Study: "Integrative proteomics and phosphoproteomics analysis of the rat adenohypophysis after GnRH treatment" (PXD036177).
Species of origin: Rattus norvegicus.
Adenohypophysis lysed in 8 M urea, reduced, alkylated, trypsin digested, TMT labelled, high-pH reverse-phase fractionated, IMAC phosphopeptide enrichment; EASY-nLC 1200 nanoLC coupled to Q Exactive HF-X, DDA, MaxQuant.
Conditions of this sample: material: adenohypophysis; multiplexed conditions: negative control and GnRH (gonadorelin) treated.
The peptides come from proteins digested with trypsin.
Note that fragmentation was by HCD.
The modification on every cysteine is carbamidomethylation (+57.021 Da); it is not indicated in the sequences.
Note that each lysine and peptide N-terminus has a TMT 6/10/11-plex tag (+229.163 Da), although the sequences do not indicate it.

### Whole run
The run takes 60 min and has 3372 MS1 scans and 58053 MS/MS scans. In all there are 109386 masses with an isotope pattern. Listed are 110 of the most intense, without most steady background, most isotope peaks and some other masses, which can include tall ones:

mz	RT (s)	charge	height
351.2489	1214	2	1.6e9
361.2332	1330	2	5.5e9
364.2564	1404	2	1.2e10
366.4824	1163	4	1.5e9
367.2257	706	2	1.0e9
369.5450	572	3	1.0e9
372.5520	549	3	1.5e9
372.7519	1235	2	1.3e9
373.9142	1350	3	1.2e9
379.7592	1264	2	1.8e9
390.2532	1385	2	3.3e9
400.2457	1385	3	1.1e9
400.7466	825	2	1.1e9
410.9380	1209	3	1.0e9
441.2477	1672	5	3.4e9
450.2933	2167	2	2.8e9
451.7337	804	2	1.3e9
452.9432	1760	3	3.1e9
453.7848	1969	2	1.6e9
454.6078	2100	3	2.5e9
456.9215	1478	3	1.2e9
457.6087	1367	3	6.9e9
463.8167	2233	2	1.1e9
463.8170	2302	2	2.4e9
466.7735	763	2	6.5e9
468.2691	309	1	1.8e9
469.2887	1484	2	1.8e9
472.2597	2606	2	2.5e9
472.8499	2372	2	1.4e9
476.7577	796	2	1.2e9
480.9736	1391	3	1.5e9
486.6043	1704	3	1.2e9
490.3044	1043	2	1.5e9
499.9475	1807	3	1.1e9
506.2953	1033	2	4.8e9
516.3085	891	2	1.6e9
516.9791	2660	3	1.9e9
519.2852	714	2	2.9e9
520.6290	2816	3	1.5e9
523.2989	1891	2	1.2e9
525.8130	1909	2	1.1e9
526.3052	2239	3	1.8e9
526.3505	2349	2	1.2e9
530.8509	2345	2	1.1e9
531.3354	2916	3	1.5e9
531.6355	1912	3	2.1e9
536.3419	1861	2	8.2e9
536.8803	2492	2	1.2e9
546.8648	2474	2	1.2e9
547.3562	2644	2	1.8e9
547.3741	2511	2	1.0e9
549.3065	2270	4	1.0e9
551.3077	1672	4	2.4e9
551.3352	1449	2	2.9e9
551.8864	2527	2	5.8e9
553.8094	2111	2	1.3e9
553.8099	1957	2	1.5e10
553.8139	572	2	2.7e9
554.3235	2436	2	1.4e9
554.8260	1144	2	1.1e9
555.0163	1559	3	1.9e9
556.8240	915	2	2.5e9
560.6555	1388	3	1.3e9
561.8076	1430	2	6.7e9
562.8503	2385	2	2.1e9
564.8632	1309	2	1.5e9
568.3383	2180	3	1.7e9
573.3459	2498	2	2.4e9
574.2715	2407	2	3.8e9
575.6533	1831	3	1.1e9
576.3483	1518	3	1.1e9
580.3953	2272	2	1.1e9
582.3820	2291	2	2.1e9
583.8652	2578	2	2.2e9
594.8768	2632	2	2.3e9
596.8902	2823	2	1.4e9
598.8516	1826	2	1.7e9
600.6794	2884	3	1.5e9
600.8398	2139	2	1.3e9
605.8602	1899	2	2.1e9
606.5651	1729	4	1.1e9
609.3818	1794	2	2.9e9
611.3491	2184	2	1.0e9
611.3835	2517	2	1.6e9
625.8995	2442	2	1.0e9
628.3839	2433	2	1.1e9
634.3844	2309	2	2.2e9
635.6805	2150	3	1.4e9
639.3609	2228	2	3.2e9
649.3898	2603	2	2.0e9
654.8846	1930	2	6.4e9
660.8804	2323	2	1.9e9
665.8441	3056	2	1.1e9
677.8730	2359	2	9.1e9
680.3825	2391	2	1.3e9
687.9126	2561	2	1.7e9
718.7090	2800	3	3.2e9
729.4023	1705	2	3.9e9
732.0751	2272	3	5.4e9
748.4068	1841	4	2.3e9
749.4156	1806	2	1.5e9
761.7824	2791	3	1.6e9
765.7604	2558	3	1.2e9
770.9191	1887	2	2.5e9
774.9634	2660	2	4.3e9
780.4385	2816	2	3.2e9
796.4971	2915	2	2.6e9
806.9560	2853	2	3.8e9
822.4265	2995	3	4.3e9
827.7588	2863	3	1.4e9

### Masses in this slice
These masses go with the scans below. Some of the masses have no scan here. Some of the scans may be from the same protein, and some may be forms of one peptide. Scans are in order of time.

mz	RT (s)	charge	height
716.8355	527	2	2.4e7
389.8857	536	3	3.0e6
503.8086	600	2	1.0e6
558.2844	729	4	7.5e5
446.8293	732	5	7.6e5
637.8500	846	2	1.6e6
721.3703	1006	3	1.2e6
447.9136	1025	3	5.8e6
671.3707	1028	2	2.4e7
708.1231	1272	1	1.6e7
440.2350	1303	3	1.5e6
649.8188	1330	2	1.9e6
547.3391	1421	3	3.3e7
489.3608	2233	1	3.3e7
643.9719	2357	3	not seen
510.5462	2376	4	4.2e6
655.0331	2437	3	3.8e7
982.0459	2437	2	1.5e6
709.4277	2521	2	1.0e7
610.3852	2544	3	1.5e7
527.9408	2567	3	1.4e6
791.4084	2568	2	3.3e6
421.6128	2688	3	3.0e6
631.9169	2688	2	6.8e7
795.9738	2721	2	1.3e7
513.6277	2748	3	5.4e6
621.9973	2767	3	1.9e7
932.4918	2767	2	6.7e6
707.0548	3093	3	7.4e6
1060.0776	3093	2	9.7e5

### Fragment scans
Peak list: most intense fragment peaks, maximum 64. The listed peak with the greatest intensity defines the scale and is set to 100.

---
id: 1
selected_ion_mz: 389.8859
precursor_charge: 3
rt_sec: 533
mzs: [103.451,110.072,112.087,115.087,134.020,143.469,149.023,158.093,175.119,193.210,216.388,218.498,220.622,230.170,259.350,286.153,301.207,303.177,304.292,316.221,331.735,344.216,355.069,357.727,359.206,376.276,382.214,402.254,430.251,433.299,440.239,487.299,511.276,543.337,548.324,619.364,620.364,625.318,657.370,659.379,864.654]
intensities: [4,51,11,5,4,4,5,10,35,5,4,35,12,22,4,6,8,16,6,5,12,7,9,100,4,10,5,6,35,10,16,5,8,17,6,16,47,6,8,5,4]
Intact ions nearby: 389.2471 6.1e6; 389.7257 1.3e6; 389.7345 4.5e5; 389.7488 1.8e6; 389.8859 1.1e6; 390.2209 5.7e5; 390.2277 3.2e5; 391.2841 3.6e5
Sequence: AEINAHQR
Match confidence: 99%
Protein: Tectonic-2 (Tctn2, Q3B7D3)
Identified fragments: 175.12 y1, 303.18 y2, 440.24 y3, 220.62 y3^2+, 511.28 y4, 625.32 y5, 301.21 b1, 430.25 b2, 543.34 b3, 158.09 y1-NH3, 286.15 y2-NH3, 402.25 a2, 110.07 H immonium, 112.09 R-NH3 immonium, 230.17 tag ion

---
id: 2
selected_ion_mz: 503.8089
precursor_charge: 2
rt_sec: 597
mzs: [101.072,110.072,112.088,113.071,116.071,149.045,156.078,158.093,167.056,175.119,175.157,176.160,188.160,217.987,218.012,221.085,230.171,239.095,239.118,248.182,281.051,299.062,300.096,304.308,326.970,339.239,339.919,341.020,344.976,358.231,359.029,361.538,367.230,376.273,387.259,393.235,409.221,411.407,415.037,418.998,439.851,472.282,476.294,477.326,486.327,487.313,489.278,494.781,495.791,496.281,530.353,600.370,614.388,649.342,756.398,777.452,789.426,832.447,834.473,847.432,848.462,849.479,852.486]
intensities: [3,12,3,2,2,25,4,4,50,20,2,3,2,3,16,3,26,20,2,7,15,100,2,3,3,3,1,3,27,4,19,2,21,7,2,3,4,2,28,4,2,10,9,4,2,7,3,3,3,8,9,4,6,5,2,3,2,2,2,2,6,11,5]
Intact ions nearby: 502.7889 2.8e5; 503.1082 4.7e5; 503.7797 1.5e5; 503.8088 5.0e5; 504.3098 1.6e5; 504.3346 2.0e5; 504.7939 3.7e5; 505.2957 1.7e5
Sequence: no peptide assigned

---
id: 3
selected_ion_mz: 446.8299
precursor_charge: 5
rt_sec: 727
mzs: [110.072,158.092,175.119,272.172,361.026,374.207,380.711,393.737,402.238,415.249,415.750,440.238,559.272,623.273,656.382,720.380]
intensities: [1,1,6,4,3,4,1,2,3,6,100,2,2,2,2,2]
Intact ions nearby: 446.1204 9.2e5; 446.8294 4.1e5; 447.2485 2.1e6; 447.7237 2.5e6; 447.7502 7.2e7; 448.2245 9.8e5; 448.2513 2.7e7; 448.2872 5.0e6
Sequence: SSTQLHELTPHHQSGGER
Match confidence: 60%
Other candidates: none of these, probability 40%
Protein: Structural maintenance of chromosomes protein 5 (Smc5, A0ABK0LTW9), if the peptide is right
Identified fragments: 175.12 y1, 158.09 y1-NH3, 110.07 H immonium

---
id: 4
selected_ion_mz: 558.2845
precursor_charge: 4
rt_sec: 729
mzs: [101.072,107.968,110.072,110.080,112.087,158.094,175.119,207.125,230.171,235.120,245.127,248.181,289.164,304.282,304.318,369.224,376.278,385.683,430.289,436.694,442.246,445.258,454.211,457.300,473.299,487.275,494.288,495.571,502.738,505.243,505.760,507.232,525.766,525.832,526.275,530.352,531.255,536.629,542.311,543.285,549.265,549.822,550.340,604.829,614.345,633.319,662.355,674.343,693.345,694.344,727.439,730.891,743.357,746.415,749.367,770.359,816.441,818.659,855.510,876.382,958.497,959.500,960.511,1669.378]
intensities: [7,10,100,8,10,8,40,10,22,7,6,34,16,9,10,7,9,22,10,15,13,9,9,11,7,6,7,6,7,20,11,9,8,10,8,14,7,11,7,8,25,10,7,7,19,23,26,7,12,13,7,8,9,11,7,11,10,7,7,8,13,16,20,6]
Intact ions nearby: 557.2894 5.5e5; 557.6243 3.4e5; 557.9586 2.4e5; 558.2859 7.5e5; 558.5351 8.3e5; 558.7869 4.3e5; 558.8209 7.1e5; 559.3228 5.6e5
Sequence: SSTQLHELTPHHQSGGER
Match confidence: 90%
Protein: Structural maintenance of chromosomes protein 5 (Smc5, A0ABK0LTW9)
Identified fragments: 175.12 y1, 505.24 y5, 770.36 y7, 385.68 y7^2+, 454.21 y8^2+, 502.74 y9^2+, 495.57 y13^3+, 746.42 b5, 442.25 b6^2+, 662.36 b10^2+, 730.89 b11^2+, 158.09 y1-NH3, 487.28 b3-H2O, 604.83 b9-H2O^2+, 101.07 Q immonium, 110.07 H immonium, 112.09 R-NH3 immonium, 230.17 tag ion

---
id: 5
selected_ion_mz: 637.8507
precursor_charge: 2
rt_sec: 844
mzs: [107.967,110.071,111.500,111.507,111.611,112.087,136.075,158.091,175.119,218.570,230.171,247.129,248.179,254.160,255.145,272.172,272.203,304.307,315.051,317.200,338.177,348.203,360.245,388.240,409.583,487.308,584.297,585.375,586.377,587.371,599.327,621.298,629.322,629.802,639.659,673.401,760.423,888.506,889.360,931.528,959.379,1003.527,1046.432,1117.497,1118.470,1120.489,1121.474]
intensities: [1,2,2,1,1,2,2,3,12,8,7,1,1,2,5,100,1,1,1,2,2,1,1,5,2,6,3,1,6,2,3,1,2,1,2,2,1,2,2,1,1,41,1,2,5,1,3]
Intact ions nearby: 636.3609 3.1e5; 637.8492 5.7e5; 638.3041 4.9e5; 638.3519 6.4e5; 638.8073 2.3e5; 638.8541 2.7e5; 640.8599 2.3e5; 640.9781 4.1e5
Sequence: GTVVSSQDPR
Match confidence: 90%
Protein: 28S rRNA (uridine-N(3))-methyltransferase (Spout1, A0A8I5ZVR0)
Identified fragments: 175.12 y1, 272.17 y2, 388.24 b2, 487.31 b3, 586.38 b4, 888.51 b7, 1003.53 b8, 158.09 y1-NH3, 254.16 y2-H2O, 255.15 y2-NH3, 360.25 a2, 112.09 R-NH3 immonium, 230.17 tag ion

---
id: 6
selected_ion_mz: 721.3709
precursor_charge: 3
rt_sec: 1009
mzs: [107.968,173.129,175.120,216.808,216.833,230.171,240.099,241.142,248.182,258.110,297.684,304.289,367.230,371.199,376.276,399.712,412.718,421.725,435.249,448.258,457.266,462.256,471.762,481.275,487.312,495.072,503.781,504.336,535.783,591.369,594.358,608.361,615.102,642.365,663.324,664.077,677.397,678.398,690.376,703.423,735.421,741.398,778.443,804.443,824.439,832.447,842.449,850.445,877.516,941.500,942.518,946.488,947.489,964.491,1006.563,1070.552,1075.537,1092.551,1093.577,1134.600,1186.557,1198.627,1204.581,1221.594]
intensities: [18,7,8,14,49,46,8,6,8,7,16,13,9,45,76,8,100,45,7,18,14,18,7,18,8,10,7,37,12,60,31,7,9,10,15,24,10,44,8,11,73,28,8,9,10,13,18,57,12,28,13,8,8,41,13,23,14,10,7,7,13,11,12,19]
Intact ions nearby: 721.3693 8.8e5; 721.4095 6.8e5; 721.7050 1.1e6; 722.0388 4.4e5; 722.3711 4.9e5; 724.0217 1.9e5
Sequence: HNLM[Oxidation]TVEQNN[Deamidated]GSSQK
Match confidence: 98%
Protein: Serine/threonine-protein kinase PRP4 homolog (Prp4k, Q5RKH1)
Identified fragments: 376.28 y1, 504.34 y2, 591.37 y3, 678.40 y4, 735.42 y5, 850.45 y6, 964.49 y7, 1092.55 y8, 1221.59 y9, 367.23 b1, 481.28 b2, 241.14 b2^2+, 594.36 b3, 297.68 b3^2+, 741.40 b4, 371.20 b4^2+, 842.45 b5, 421.73 b5^2+, 941.50 b6, 1070.55 b7, 535.78 b7^2+, 1198.63 b8, 487.31 y2-NH3, 832.45 y6-H2O, 946.49 y7-H2O, 1075.54 y8-NH3, 1204.58 y9-NH3, 677.40 b4-CH4SO, 778.44 b5-CH4SO, 824.44 b5-H2O, 412.72 b5-H2O^2+, 877.52 b6-CH4SO, 462.26 b6-H2O^2+, 240.10 EQ-H2O internal, 258.11 EQ internal, 230.17 tag ion, 947.49 y7-H2O iso1

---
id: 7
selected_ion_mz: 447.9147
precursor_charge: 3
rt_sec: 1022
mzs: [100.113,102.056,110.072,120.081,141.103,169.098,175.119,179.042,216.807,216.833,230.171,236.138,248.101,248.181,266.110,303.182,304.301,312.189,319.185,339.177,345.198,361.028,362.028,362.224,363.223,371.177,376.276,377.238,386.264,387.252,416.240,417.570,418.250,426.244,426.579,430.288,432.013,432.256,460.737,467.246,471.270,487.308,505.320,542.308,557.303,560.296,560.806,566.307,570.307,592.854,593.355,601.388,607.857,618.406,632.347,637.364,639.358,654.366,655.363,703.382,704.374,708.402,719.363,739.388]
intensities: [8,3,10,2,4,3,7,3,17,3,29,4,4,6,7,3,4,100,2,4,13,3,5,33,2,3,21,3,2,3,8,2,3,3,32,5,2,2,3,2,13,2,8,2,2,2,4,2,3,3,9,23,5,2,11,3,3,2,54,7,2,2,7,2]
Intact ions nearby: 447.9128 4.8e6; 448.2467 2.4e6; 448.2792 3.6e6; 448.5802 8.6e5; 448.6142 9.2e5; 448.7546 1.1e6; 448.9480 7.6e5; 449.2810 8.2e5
Sequence: STVDAPAPAAGR
Match confidence: 90%
Protein: T-complex protein 1 subunit eta (Cct7, A0A8I6AR12)
Identified fragments: 175.12 y1, 303.18 y3, 471.27 y5, 236.14 y5^2+, 542.31 y6, 639.36 y7, 418.25 b2, 632.35 b4, 703.38 b5, 230.17 tag ion

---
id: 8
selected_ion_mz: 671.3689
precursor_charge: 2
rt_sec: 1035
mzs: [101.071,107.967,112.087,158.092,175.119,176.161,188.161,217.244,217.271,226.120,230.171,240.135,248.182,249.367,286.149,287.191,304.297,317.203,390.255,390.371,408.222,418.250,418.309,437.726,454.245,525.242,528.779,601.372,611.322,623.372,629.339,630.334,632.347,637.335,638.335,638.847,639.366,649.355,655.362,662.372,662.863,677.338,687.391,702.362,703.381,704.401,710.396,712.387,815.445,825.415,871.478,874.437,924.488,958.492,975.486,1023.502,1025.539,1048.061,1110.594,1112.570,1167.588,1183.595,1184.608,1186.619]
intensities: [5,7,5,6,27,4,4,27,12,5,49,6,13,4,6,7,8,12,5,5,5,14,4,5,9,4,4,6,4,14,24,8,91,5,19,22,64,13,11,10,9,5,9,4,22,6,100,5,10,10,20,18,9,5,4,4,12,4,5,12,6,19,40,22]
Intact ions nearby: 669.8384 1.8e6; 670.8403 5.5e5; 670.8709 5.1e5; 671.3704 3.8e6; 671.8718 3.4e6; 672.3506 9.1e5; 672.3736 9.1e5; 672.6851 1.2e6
The same neutral mass as scan 7, in a different charge state and at about the same time. The peaks in common include scan 7's b2, b4, b5, y1 and y7.
Sequence: STVDAPAPAAGR
Match confidence: 99%
Protein: T-complex protein 1 subunit eta (Cct7, A0A8I6AR12)
Identified fragments: 175.12 y1, 639.37 y7, 710.40 y8, 825.42 y9, 924.49 y10, 1025.54 y11, 317.20 b1, 418.25 b2, 632.35 b4, 703.38 b5, 871.48 b7, 1110.59 b10, 158.09 y1-NH3, 286.15 y3-NH3, 454.25 y5-NH3, 390.26 a2, 662.37 parent-H2O^2+, 662.86 parent-NH3^2+, 240.14 APA internal, 408.22 PAPAA internal, 112.09 R-NH3 immonium, 230.17 tag ion
Likely co-fragmented peptide: AAVSEQPQTPGGSQATTR (3+, m/z 672.35): 687.39 b5, 815.45 b6, 874.44 y9, 975.49 y10

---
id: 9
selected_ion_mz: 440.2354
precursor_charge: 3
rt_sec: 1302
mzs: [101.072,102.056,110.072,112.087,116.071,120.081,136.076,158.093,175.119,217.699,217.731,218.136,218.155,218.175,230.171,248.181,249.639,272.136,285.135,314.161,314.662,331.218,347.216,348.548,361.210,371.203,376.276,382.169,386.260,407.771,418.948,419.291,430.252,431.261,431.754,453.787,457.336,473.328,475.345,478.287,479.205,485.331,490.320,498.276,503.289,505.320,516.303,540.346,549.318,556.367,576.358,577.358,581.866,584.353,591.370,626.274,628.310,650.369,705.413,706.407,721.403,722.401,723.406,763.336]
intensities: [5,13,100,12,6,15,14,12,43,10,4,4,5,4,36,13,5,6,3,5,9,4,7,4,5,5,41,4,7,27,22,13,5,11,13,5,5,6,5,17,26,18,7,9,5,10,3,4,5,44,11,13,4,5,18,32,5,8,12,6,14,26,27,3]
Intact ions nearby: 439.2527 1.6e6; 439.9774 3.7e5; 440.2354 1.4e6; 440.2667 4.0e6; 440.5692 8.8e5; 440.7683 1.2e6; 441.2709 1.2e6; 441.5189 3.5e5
Sequence: VGVAHFGSCR
Match confidence: 99%
Protein: LLGL scribble cell polarity complex component 2 (Llgl2, A0A8I5Y153)
Identified fragments: 175.12 y1, 479.21 y4, 626.27 y5, 763.34 y6, 382.17 y6^2+, 386.26 b2, 485.33 b3, 556.37 b4, 347.22 b5^2+, 158.09 y1-NH3, 457.34 a3, 110.07 H immonium, 112.09 R-NH3 immonium, 120.08 F immonium, 230.17 tag ion

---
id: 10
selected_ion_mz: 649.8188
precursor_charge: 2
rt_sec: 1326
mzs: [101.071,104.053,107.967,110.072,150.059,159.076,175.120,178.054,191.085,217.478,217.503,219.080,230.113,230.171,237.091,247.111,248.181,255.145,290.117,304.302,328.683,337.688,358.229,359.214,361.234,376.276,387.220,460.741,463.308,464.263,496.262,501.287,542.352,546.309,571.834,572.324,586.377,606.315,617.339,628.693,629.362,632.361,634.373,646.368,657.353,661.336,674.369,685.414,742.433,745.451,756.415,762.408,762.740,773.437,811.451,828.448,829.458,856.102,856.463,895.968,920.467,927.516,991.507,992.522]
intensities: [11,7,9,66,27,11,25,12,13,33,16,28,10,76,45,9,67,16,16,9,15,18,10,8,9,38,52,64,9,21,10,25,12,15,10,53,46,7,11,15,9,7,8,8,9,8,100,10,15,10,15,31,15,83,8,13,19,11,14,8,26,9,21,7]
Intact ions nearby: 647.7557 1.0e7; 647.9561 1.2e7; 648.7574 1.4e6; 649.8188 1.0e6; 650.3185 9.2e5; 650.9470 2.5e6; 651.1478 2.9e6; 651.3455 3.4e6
Sequence: QSTQVM[Oxidation]AASM
Match confidence: 99%
Protein: RCG52996, isoform CRA_a (Tfg, Q6AYR1)
Identified fragments: 150.06 y1, 237.09 y2, 358.23 b1, 546.31 b3, 674.37 b4, 773.44 b5, 920.47 b6, 991.51 b7, 219.08 y2-H2O, 290.12 y3-H2O, 756.42 b5-NH3, 927.52 b7-CH4SO, 230.11 AAS internal, 101.07 Q immonium, 104.05 M immonium, 230.17 tag ion

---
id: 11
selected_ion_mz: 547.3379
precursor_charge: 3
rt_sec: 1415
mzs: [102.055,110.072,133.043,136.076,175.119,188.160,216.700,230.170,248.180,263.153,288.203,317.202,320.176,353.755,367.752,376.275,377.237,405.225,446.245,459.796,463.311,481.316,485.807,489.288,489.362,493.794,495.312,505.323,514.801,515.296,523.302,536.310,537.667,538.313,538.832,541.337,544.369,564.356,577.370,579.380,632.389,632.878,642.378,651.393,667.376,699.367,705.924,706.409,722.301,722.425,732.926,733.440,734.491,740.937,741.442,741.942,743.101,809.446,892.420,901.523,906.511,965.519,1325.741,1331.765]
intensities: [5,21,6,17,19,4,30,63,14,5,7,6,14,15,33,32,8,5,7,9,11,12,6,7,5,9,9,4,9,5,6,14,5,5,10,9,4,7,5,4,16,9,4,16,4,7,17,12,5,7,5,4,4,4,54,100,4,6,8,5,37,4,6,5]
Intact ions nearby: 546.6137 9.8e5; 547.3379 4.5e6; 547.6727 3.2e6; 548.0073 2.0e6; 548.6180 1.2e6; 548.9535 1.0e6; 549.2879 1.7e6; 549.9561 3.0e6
Sequence: FKPSASTSK
Match confidence: 99%
Protein: Electrogenic aspartate/glutamate antiporter SLC25A13, mitochondrial (Slc25a13, F1LZW6)
Identified fragments: 376.28 y1, 463.31 y2, 564.36 y3, 651.39 y4, 722.43 y5, 809.45 y6, 405.23 y6^2+, 906.51 y7, 632.39 y8^2+, 377.24 b1, 734.49 b2, 367.75 b2^2+, 459.80 b4^2+, 495.31 b5^2+, 538.83 b6^2+, 632.88 b8^2+, 541.34 parent-H2O^3+, 230.17 tag ion

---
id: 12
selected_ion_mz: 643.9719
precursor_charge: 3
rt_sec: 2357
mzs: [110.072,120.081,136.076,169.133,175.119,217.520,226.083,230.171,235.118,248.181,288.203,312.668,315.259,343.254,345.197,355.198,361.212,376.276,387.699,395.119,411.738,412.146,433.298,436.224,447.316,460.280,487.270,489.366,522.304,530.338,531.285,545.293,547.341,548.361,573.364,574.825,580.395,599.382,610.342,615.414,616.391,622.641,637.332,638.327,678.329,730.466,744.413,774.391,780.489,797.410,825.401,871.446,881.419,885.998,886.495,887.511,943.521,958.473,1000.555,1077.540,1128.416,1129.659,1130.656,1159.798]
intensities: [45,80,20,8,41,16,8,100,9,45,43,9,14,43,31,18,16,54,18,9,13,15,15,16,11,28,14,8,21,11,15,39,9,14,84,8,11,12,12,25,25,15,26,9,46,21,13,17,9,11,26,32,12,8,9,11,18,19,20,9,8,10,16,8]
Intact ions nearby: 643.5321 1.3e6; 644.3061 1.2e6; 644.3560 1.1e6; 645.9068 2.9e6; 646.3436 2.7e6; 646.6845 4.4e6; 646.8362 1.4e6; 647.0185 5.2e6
Sequence: N[Deamidated]GEFFM[Oxidation]SPHDFVTR
Match confidence: 99%
Protein: Electrogenic aspartate/glutamate antiporter SLC25A13, mitochondrial (Slc25a13, F1LZW6)
Identified fragments: 175.12 y1, 522.30 y4, 637.33 y5, 774.39 y6, 387.70 y6^2+, 871.45 y7, 436.22 y7^2+, 958.47 y8, 345.20 b1, 678.33 b4, 825.40 b5, 622.64 parent-CH4SO^3+, 110.07 H immonium, 120.08 F immonium, 230.17 tag ion

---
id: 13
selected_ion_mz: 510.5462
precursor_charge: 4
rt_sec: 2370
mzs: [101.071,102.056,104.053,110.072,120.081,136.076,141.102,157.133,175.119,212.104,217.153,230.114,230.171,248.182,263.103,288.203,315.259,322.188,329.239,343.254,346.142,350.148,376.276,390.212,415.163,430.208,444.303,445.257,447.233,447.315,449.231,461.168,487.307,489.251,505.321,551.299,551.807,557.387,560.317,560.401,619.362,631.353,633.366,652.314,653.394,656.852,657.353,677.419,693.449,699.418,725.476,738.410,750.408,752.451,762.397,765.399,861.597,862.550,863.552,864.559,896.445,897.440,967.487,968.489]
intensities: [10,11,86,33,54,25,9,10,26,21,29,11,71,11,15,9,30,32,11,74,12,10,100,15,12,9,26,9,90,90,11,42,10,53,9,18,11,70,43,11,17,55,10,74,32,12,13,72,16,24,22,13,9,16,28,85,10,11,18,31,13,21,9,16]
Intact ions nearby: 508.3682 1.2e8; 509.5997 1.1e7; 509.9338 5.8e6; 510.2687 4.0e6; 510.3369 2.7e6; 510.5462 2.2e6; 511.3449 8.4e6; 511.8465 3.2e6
Sequence: ITLPAPNPDHVGGYK via the M+2 peak
Match confidence: 99%
Protein: Electrogenic aspartate/glutamate antiporter SLC25A13, mitochondrial (Slc25a13, F1LZW6)
Identified fragments: 376.28 y1, 752.45 y5, 445.26 y6^2+, 551.30 y8^2+, 656.85 y10^2+, 343.25 b1, 444.30 b2, 557.39 b3, 725.48 b5, 315.26 a1, 350.15 PDH internal, 110.07 H immonium, 136.08 Y immonium, 230.17 tag ion, 657.35 y10^2+ iso1

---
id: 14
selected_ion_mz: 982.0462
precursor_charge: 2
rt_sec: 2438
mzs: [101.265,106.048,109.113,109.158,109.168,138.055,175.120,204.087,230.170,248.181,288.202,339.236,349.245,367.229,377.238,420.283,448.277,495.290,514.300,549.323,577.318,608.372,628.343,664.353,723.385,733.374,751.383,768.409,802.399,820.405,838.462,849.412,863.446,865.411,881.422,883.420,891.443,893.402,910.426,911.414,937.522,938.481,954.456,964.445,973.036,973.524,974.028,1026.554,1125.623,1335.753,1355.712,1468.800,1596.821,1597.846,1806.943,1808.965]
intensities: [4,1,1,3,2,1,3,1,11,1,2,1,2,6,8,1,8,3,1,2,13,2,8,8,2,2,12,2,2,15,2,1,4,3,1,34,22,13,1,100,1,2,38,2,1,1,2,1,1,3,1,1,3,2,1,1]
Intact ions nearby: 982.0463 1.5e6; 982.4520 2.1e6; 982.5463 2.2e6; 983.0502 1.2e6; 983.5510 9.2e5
Sequence: HQLTEVGLLDNPELR
Match confidence: 90%
Protein: F-box protein 22 (Fbxo22, Q32Q88)
Identified fragments: 175.12 y1, 288.20 y2, 514.30 y4, 628.34 y5, 1026.55 y9, 1125.62 y10, 1355.71 y12, 1468.80 y13, 367.23 b1, 495.29 b2, 608.37 b3, 838.46 b5, 937.52 b6, 1335.75 b10, 339.24 a1, 973.04 parent-H2O^2+, 973.52 parent-NH3^2+, 230.17 tag ion, 974.03 parent-NH3^2+ iso1

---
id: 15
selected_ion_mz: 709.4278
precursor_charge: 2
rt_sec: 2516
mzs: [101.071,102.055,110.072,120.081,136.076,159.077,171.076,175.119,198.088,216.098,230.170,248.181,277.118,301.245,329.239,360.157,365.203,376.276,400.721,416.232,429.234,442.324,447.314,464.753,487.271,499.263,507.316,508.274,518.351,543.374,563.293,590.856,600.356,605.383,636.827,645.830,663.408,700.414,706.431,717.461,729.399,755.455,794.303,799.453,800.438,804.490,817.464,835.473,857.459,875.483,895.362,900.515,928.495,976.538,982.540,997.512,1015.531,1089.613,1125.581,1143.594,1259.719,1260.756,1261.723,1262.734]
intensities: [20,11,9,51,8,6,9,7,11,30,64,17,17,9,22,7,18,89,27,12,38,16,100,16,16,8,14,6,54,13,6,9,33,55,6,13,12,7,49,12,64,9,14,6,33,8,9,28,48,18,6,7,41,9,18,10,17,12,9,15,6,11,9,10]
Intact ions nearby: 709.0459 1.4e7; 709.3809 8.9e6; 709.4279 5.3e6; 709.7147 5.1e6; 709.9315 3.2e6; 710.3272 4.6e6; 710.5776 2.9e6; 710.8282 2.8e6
Sequence: VITPDTWK
Match confidence: 90%
Protein: Cysteine-rich PDZ-binding protein (Cript, Q792Q4)
Identified fragments: 376.28 y1, 663.41 y3, 875.48 y5, 976.54 y6, 1089.61 y7, 329.24 b1, 442.32 b2, 543.37 b3, 755.46 b5, 857.46 y5-H2O, 429.23 y5-H2O^2+, 301.25 a1, 700.41 parent-H2O^2+, 230.17 tag ion

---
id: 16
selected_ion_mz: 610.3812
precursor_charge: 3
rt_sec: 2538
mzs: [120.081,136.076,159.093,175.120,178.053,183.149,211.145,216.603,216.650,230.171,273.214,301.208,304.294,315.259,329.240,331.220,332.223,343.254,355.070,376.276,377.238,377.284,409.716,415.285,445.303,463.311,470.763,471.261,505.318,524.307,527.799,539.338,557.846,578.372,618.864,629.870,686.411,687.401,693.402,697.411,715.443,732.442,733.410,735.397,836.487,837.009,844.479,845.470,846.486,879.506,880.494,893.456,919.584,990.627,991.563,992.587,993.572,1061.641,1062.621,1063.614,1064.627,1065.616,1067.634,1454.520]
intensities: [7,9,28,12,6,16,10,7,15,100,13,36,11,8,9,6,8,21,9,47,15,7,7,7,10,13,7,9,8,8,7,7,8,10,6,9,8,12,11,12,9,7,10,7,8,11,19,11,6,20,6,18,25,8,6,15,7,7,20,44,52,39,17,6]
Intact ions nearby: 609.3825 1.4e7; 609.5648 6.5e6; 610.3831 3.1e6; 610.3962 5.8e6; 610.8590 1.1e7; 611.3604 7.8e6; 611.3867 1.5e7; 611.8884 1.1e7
Sequence: KLEAVDSGLVALR
Match confidence: 50%
Other candidates: none of these, probability 50%
Protein: Structural maintenance of chromosomes protein 5 (Smc5, A0ABK0LTW9), if the peptide is right
Identified fragments: 175.12 y1, 715.44 y7, 415.29 b3^2+, 557.85 b6^2+, 629.87 b8^2+, 686.41 b9^2+, 230.17 tag ion

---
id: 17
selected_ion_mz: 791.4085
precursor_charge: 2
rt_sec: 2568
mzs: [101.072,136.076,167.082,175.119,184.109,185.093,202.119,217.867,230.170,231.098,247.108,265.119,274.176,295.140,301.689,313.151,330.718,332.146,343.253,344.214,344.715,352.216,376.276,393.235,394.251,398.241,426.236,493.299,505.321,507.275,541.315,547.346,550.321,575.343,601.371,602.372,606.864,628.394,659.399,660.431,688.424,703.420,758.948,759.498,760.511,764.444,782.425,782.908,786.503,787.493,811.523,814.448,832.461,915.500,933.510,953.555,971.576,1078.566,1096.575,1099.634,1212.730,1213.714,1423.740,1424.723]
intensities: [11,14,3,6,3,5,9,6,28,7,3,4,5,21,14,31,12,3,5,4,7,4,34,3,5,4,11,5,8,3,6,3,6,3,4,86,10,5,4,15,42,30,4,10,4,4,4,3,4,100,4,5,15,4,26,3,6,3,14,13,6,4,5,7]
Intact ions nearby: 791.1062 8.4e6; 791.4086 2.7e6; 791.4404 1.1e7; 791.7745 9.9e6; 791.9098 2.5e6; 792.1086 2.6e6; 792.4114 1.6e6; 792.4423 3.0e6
Sequence: NYICAWELQR
Match confidence: 90%
Protein: WD repeat-containing protein 18 (Wdr18, Q499N3)
Identified fragments: 175.12 y1, 344.21 b1, 507.28 b2, 782.91 parent-NH3^2+, 101.07 Q immonium, 136.08 Y immonium, 230.17 tag ion

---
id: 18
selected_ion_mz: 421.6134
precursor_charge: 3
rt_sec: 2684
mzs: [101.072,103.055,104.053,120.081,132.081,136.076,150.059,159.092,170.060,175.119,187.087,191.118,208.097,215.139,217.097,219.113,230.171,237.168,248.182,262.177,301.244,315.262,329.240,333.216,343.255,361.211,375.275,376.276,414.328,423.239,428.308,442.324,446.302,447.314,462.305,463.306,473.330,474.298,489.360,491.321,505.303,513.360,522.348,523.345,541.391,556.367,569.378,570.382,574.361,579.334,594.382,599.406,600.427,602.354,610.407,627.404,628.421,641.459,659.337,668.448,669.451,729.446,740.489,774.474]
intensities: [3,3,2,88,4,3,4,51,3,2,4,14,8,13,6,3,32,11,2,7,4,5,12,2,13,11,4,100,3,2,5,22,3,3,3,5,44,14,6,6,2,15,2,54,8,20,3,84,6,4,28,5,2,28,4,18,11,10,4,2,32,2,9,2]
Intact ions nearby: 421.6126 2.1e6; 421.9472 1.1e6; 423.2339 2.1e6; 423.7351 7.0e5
Sequence: LVAGVAFK
Match confidence: 99%
Protein: T-complex protein 1 subunit eta (Cct7, A0A8I6AR12)
Identified fragments: 376.28 y1, 523.35 y2, 262.18 y2^2+, 594.38 y3, 343.26 b1, 442.32 b2, 513.36 b3, 570.38 b4, 669.45 b5, 740.49 b6, 315.26 a1, 414.33 a2, 641.46 a5, 191.12 AF-CO internal, 219.11 AF internal, 120.08 F immonium, 230.17 tag ion

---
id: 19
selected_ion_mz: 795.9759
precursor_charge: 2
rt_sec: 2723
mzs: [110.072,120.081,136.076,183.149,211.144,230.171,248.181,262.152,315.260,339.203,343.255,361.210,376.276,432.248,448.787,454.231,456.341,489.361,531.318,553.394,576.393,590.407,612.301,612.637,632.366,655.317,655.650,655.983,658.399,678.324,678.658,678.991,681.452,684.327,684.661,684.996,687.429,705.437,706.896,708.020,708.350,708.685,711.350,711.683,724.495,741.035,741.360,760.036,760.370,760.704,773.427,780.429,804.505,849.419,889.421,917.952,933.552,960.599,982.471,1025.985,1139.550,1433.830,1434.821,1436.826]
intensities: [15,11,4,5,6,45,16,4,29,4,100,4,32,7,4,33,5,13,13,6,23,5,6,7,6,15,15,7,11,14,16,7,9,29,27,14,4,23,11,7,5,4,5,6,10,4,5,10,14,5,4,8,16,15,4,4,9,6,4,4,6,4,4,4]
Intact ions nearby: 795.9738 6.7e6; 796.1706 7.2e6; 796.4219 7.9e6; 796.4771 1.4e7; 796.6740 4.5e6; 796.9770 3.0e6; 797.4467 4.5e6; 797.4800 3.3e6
Sequence: LLSN[Deamidated]DEVTIK
Match confidence: 98%
Protein: RCG52996, isoform CRA_a (Tfg, Q6AYR1)
Identified fragments: 376.28 y1, 489.36 y2, 590.41 y3, 933.55 y6, 343.26 b1, 456.34 b2, 658.40 b4, 773.43 b5, 315.26 a1, 230.17 tag ion

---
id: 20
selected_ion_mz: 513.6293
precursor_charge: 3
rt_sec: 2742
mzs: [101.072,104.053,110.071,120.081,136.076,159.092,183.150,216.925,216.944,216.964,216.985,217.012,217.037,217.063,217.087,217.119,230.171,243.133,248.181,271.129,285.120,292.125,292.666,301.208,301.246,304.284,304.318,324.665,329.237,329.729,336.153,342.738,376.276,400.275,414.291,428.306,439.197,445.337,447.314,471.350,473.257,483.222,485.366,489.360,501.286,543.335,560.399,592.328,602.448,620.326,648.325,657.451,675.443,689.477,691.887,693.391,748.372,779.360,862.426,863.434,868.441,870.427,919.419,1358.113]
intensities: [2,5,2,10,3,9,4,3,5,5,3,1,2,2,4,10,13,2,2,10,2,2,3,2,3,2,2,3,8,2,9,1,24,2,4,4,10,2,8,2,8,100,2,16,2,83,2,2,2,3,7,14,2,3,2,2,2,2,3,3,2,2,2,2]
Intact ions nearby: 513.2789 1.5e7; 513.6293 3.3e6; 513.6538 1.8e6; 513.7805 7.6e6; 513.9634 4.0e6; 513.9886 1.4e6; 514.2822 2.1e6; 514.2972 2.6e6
Sequence: AAEM[Oxidation]MASLLK
Match confidence: 90%
Protein: Kinesin-1 heavy chain (Kif5b, Q2PQA9)
Identified fragments: 376.28 y1, 489.36 y2, 602.45 y3, 689.48 y4, 301.21 b1, 501.29 b3, 648.33 b4, 779.36 b5, 471.35 y2-H2O, 919.42 b7-H2O, 620.33 a4, 104.05 M immonium, 230.17 tag ion

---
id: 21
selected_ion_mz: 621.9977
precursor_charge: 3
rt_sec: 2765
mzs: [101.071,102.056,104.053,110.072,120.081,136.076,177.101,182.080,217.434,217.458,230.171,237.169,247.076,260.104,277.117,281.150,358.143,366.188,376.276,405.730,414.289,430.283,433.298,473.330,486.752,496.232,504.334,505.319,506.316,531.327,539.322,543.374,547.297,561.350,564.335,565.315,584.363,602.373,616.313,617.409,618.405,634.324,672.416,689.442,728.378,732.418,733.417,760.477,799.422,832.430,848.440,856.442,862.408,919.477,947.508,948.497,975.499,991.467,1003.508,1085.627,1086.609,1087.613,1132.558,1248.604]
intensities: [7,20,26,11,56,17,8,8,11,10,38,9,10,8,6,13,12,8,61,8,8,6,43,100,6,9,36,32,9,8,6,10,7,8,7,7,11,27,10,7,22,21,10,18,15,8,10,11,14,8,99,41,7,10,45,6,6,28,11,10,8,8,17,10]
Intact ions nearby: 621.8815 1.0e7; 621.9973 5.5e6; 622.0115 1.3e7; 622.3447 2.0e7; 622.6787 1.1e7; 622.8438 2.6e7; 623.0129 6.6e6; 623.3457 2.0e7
Sequence: TFSYAGFEMQPK
Match confidence: 99%
Protein: T-complex protein 1 subunit eta (Cct7, A0A8I6AR12)
Identified fragments: 376.28 y1, 473.33 y2, 237.17 y2^2+, 732.42 y4, 565.32 b3, 728.38 b4, 799.42 b5, 856.44 b6, 1003.51 b7, 1132.56 b8, 584.36 y3-NH3, 616.31 parent-NH3^3+, 101.07 Q immonium, 102.06 E immonium, 104.05 M immonium, 120.08 F immonium, 136.08 Y immonium, 230.17 tag ion

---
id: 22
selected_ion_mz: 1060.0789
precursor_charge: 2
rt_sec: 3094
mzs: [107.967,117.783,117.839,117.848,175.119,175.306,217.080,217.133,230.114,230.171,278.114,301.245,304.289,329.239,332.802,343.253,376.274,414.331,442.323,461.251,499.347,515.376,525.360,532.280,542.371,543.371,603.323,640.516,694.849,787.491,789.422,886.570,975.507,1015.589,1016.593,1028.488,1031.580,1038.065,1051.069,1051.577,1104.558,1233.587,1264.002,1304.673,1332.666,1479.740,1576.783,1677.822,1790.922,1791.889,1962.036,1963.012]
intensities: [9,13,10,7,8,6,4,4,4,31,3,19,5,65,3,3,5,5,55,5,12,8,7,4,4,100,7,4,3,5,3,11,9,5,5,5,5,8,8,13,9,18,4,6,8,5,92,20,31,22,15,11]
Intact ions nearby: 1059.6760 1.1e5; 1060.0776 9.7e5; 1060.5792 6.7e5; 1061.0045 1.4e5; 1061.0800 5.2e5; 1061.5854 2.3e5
Sequence: VLTPFVEECLVAAAGGTR
Match confidence: 99%
Protein: Electrogenic aspartate/glutamate antiporter SLC25A13, mitochondrial (Slc25a13, F1LZW6)
Identified fragments: 175.12 y1, 461.25 y5, 532.28 y6, 603.32 y7, 975.51 y10, 1104.56 y11, 1233.59 y12, 1332.67 y13, 1479.74 y14, 1576.78 y15, 1677.82 y16, 1790.92 y17, 329.24 b1, 442.32 b2, 543.37 b3, 787.49 b5, 886.57 b6, 1015.59 b7, 1304.67 b9, 525.36 b3-H2O, 301.25 a1, 414.33 a2, 515.38 a3, 1051.07 parent-H2O^2+, 1051.58 parent-NH3^2+, 230.17 tag ion, 1016.59 b7 iso1

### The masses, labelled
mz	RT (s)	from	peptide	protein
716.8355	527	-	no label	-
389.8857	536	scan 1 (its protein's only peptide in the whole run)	AEINAHQR	Tctn2 (rests on one peptide)
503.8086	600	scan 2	no label	-
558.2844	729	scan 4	SSTQLHELTPHHQSGGER	Smc5
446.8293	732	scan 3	SSTQLHELTPHHQSGGER (uncertain)	Smc5, if the peptide is right
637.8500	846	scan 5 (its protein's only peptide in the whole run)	GTVVSSQDPR	Spout1 (rests on one peptide)
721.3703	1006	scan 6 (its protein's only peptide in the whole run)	HNLM[Oxidation]TVEQNN[Deamidated]GSSQK	Prp4k (rests on one peptide)
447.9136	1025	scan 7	STVDAPAPAAGR	Cct7
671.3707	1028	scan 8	STVDAPAPAAGR	Cct7
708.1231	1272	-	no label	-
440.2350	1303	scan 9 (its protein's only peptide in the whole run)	VGVAHFGSCR	Llgl2 (rests on one peptide)
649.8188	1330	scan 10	QSTQVM[Oxidation]AASM	Tfg
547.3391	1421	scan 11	FKPSASTSK	Slc25a13
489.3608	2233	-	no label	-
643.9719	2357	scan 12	N[Deamidated]GEFFM[Oxidation]SPHDFVTR	Slc25a13
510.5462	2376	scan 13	ITLPAPNPDHVGGYK via the M+2 peak	Slc25a13
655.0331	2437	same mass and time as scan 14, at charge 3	HQLTEVGLLDNPELR	Fbxo22
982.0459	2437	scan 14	HQLTEVGLLDNPELR	Fbxo22
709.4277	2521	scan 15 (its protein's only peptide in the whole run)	VITPDTWK	Cript (rests on one peptide)
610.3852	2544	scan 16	KLEAVDSGLVALR (only a guess)	Smc5, if the peptide is right
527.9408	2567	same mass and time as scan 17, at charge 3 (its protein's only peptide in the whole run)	NYICAWELQR	Wdr18 (rests on one peptide)
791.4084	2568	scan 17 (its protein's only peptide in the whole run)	NYICAWELQR	Wdr18 (rests on one peptide)
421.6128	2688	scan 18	LVAGVAFK	Cct7
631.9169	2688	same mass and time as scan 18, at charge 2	LVAGVAFK	Cct7
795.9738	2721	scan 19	LLSN[Deamidated]DEVTIK	Tfg
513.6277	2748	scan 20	AAEM[Oxidation]MASLLK	Kif5b
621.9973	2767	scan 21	TFSYAGFEMQPK	Cct7
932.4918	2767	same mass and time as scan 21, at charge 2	TFSYAGFEMQPK	Cct7
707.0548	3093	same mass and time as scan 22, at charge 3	VLTPFVEECLVAAAGGTR	Slc25a13
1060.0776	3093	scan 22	VLTPFVEECLVAAAGGTR	Slc25a13

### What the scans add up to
- Scans 7, 8, 18 and 21: 3 peptides of T-complex protein 1 subunit eta (Cct7, A0A8I6AR12). These scans cover residues 210-217, 219-230 and 525-536 of its 544 residues.
- Scans 10 and 19: 2 peptides of RCG52996, isoform CRA_a (Tfg, Q6AYR1). These scans cover residues 48-57 and 157-166 of its 398 residues.
- Scans 11, 12, 13 and 22: 4 peptides of Electrogenic aspartate/glutamate antiporter SLC25A13, mitochondrial (Slc25a13, F1LZW6). These scans cover residues 30-43, 194-211, 628-642 and 662-670 of its 676 residues.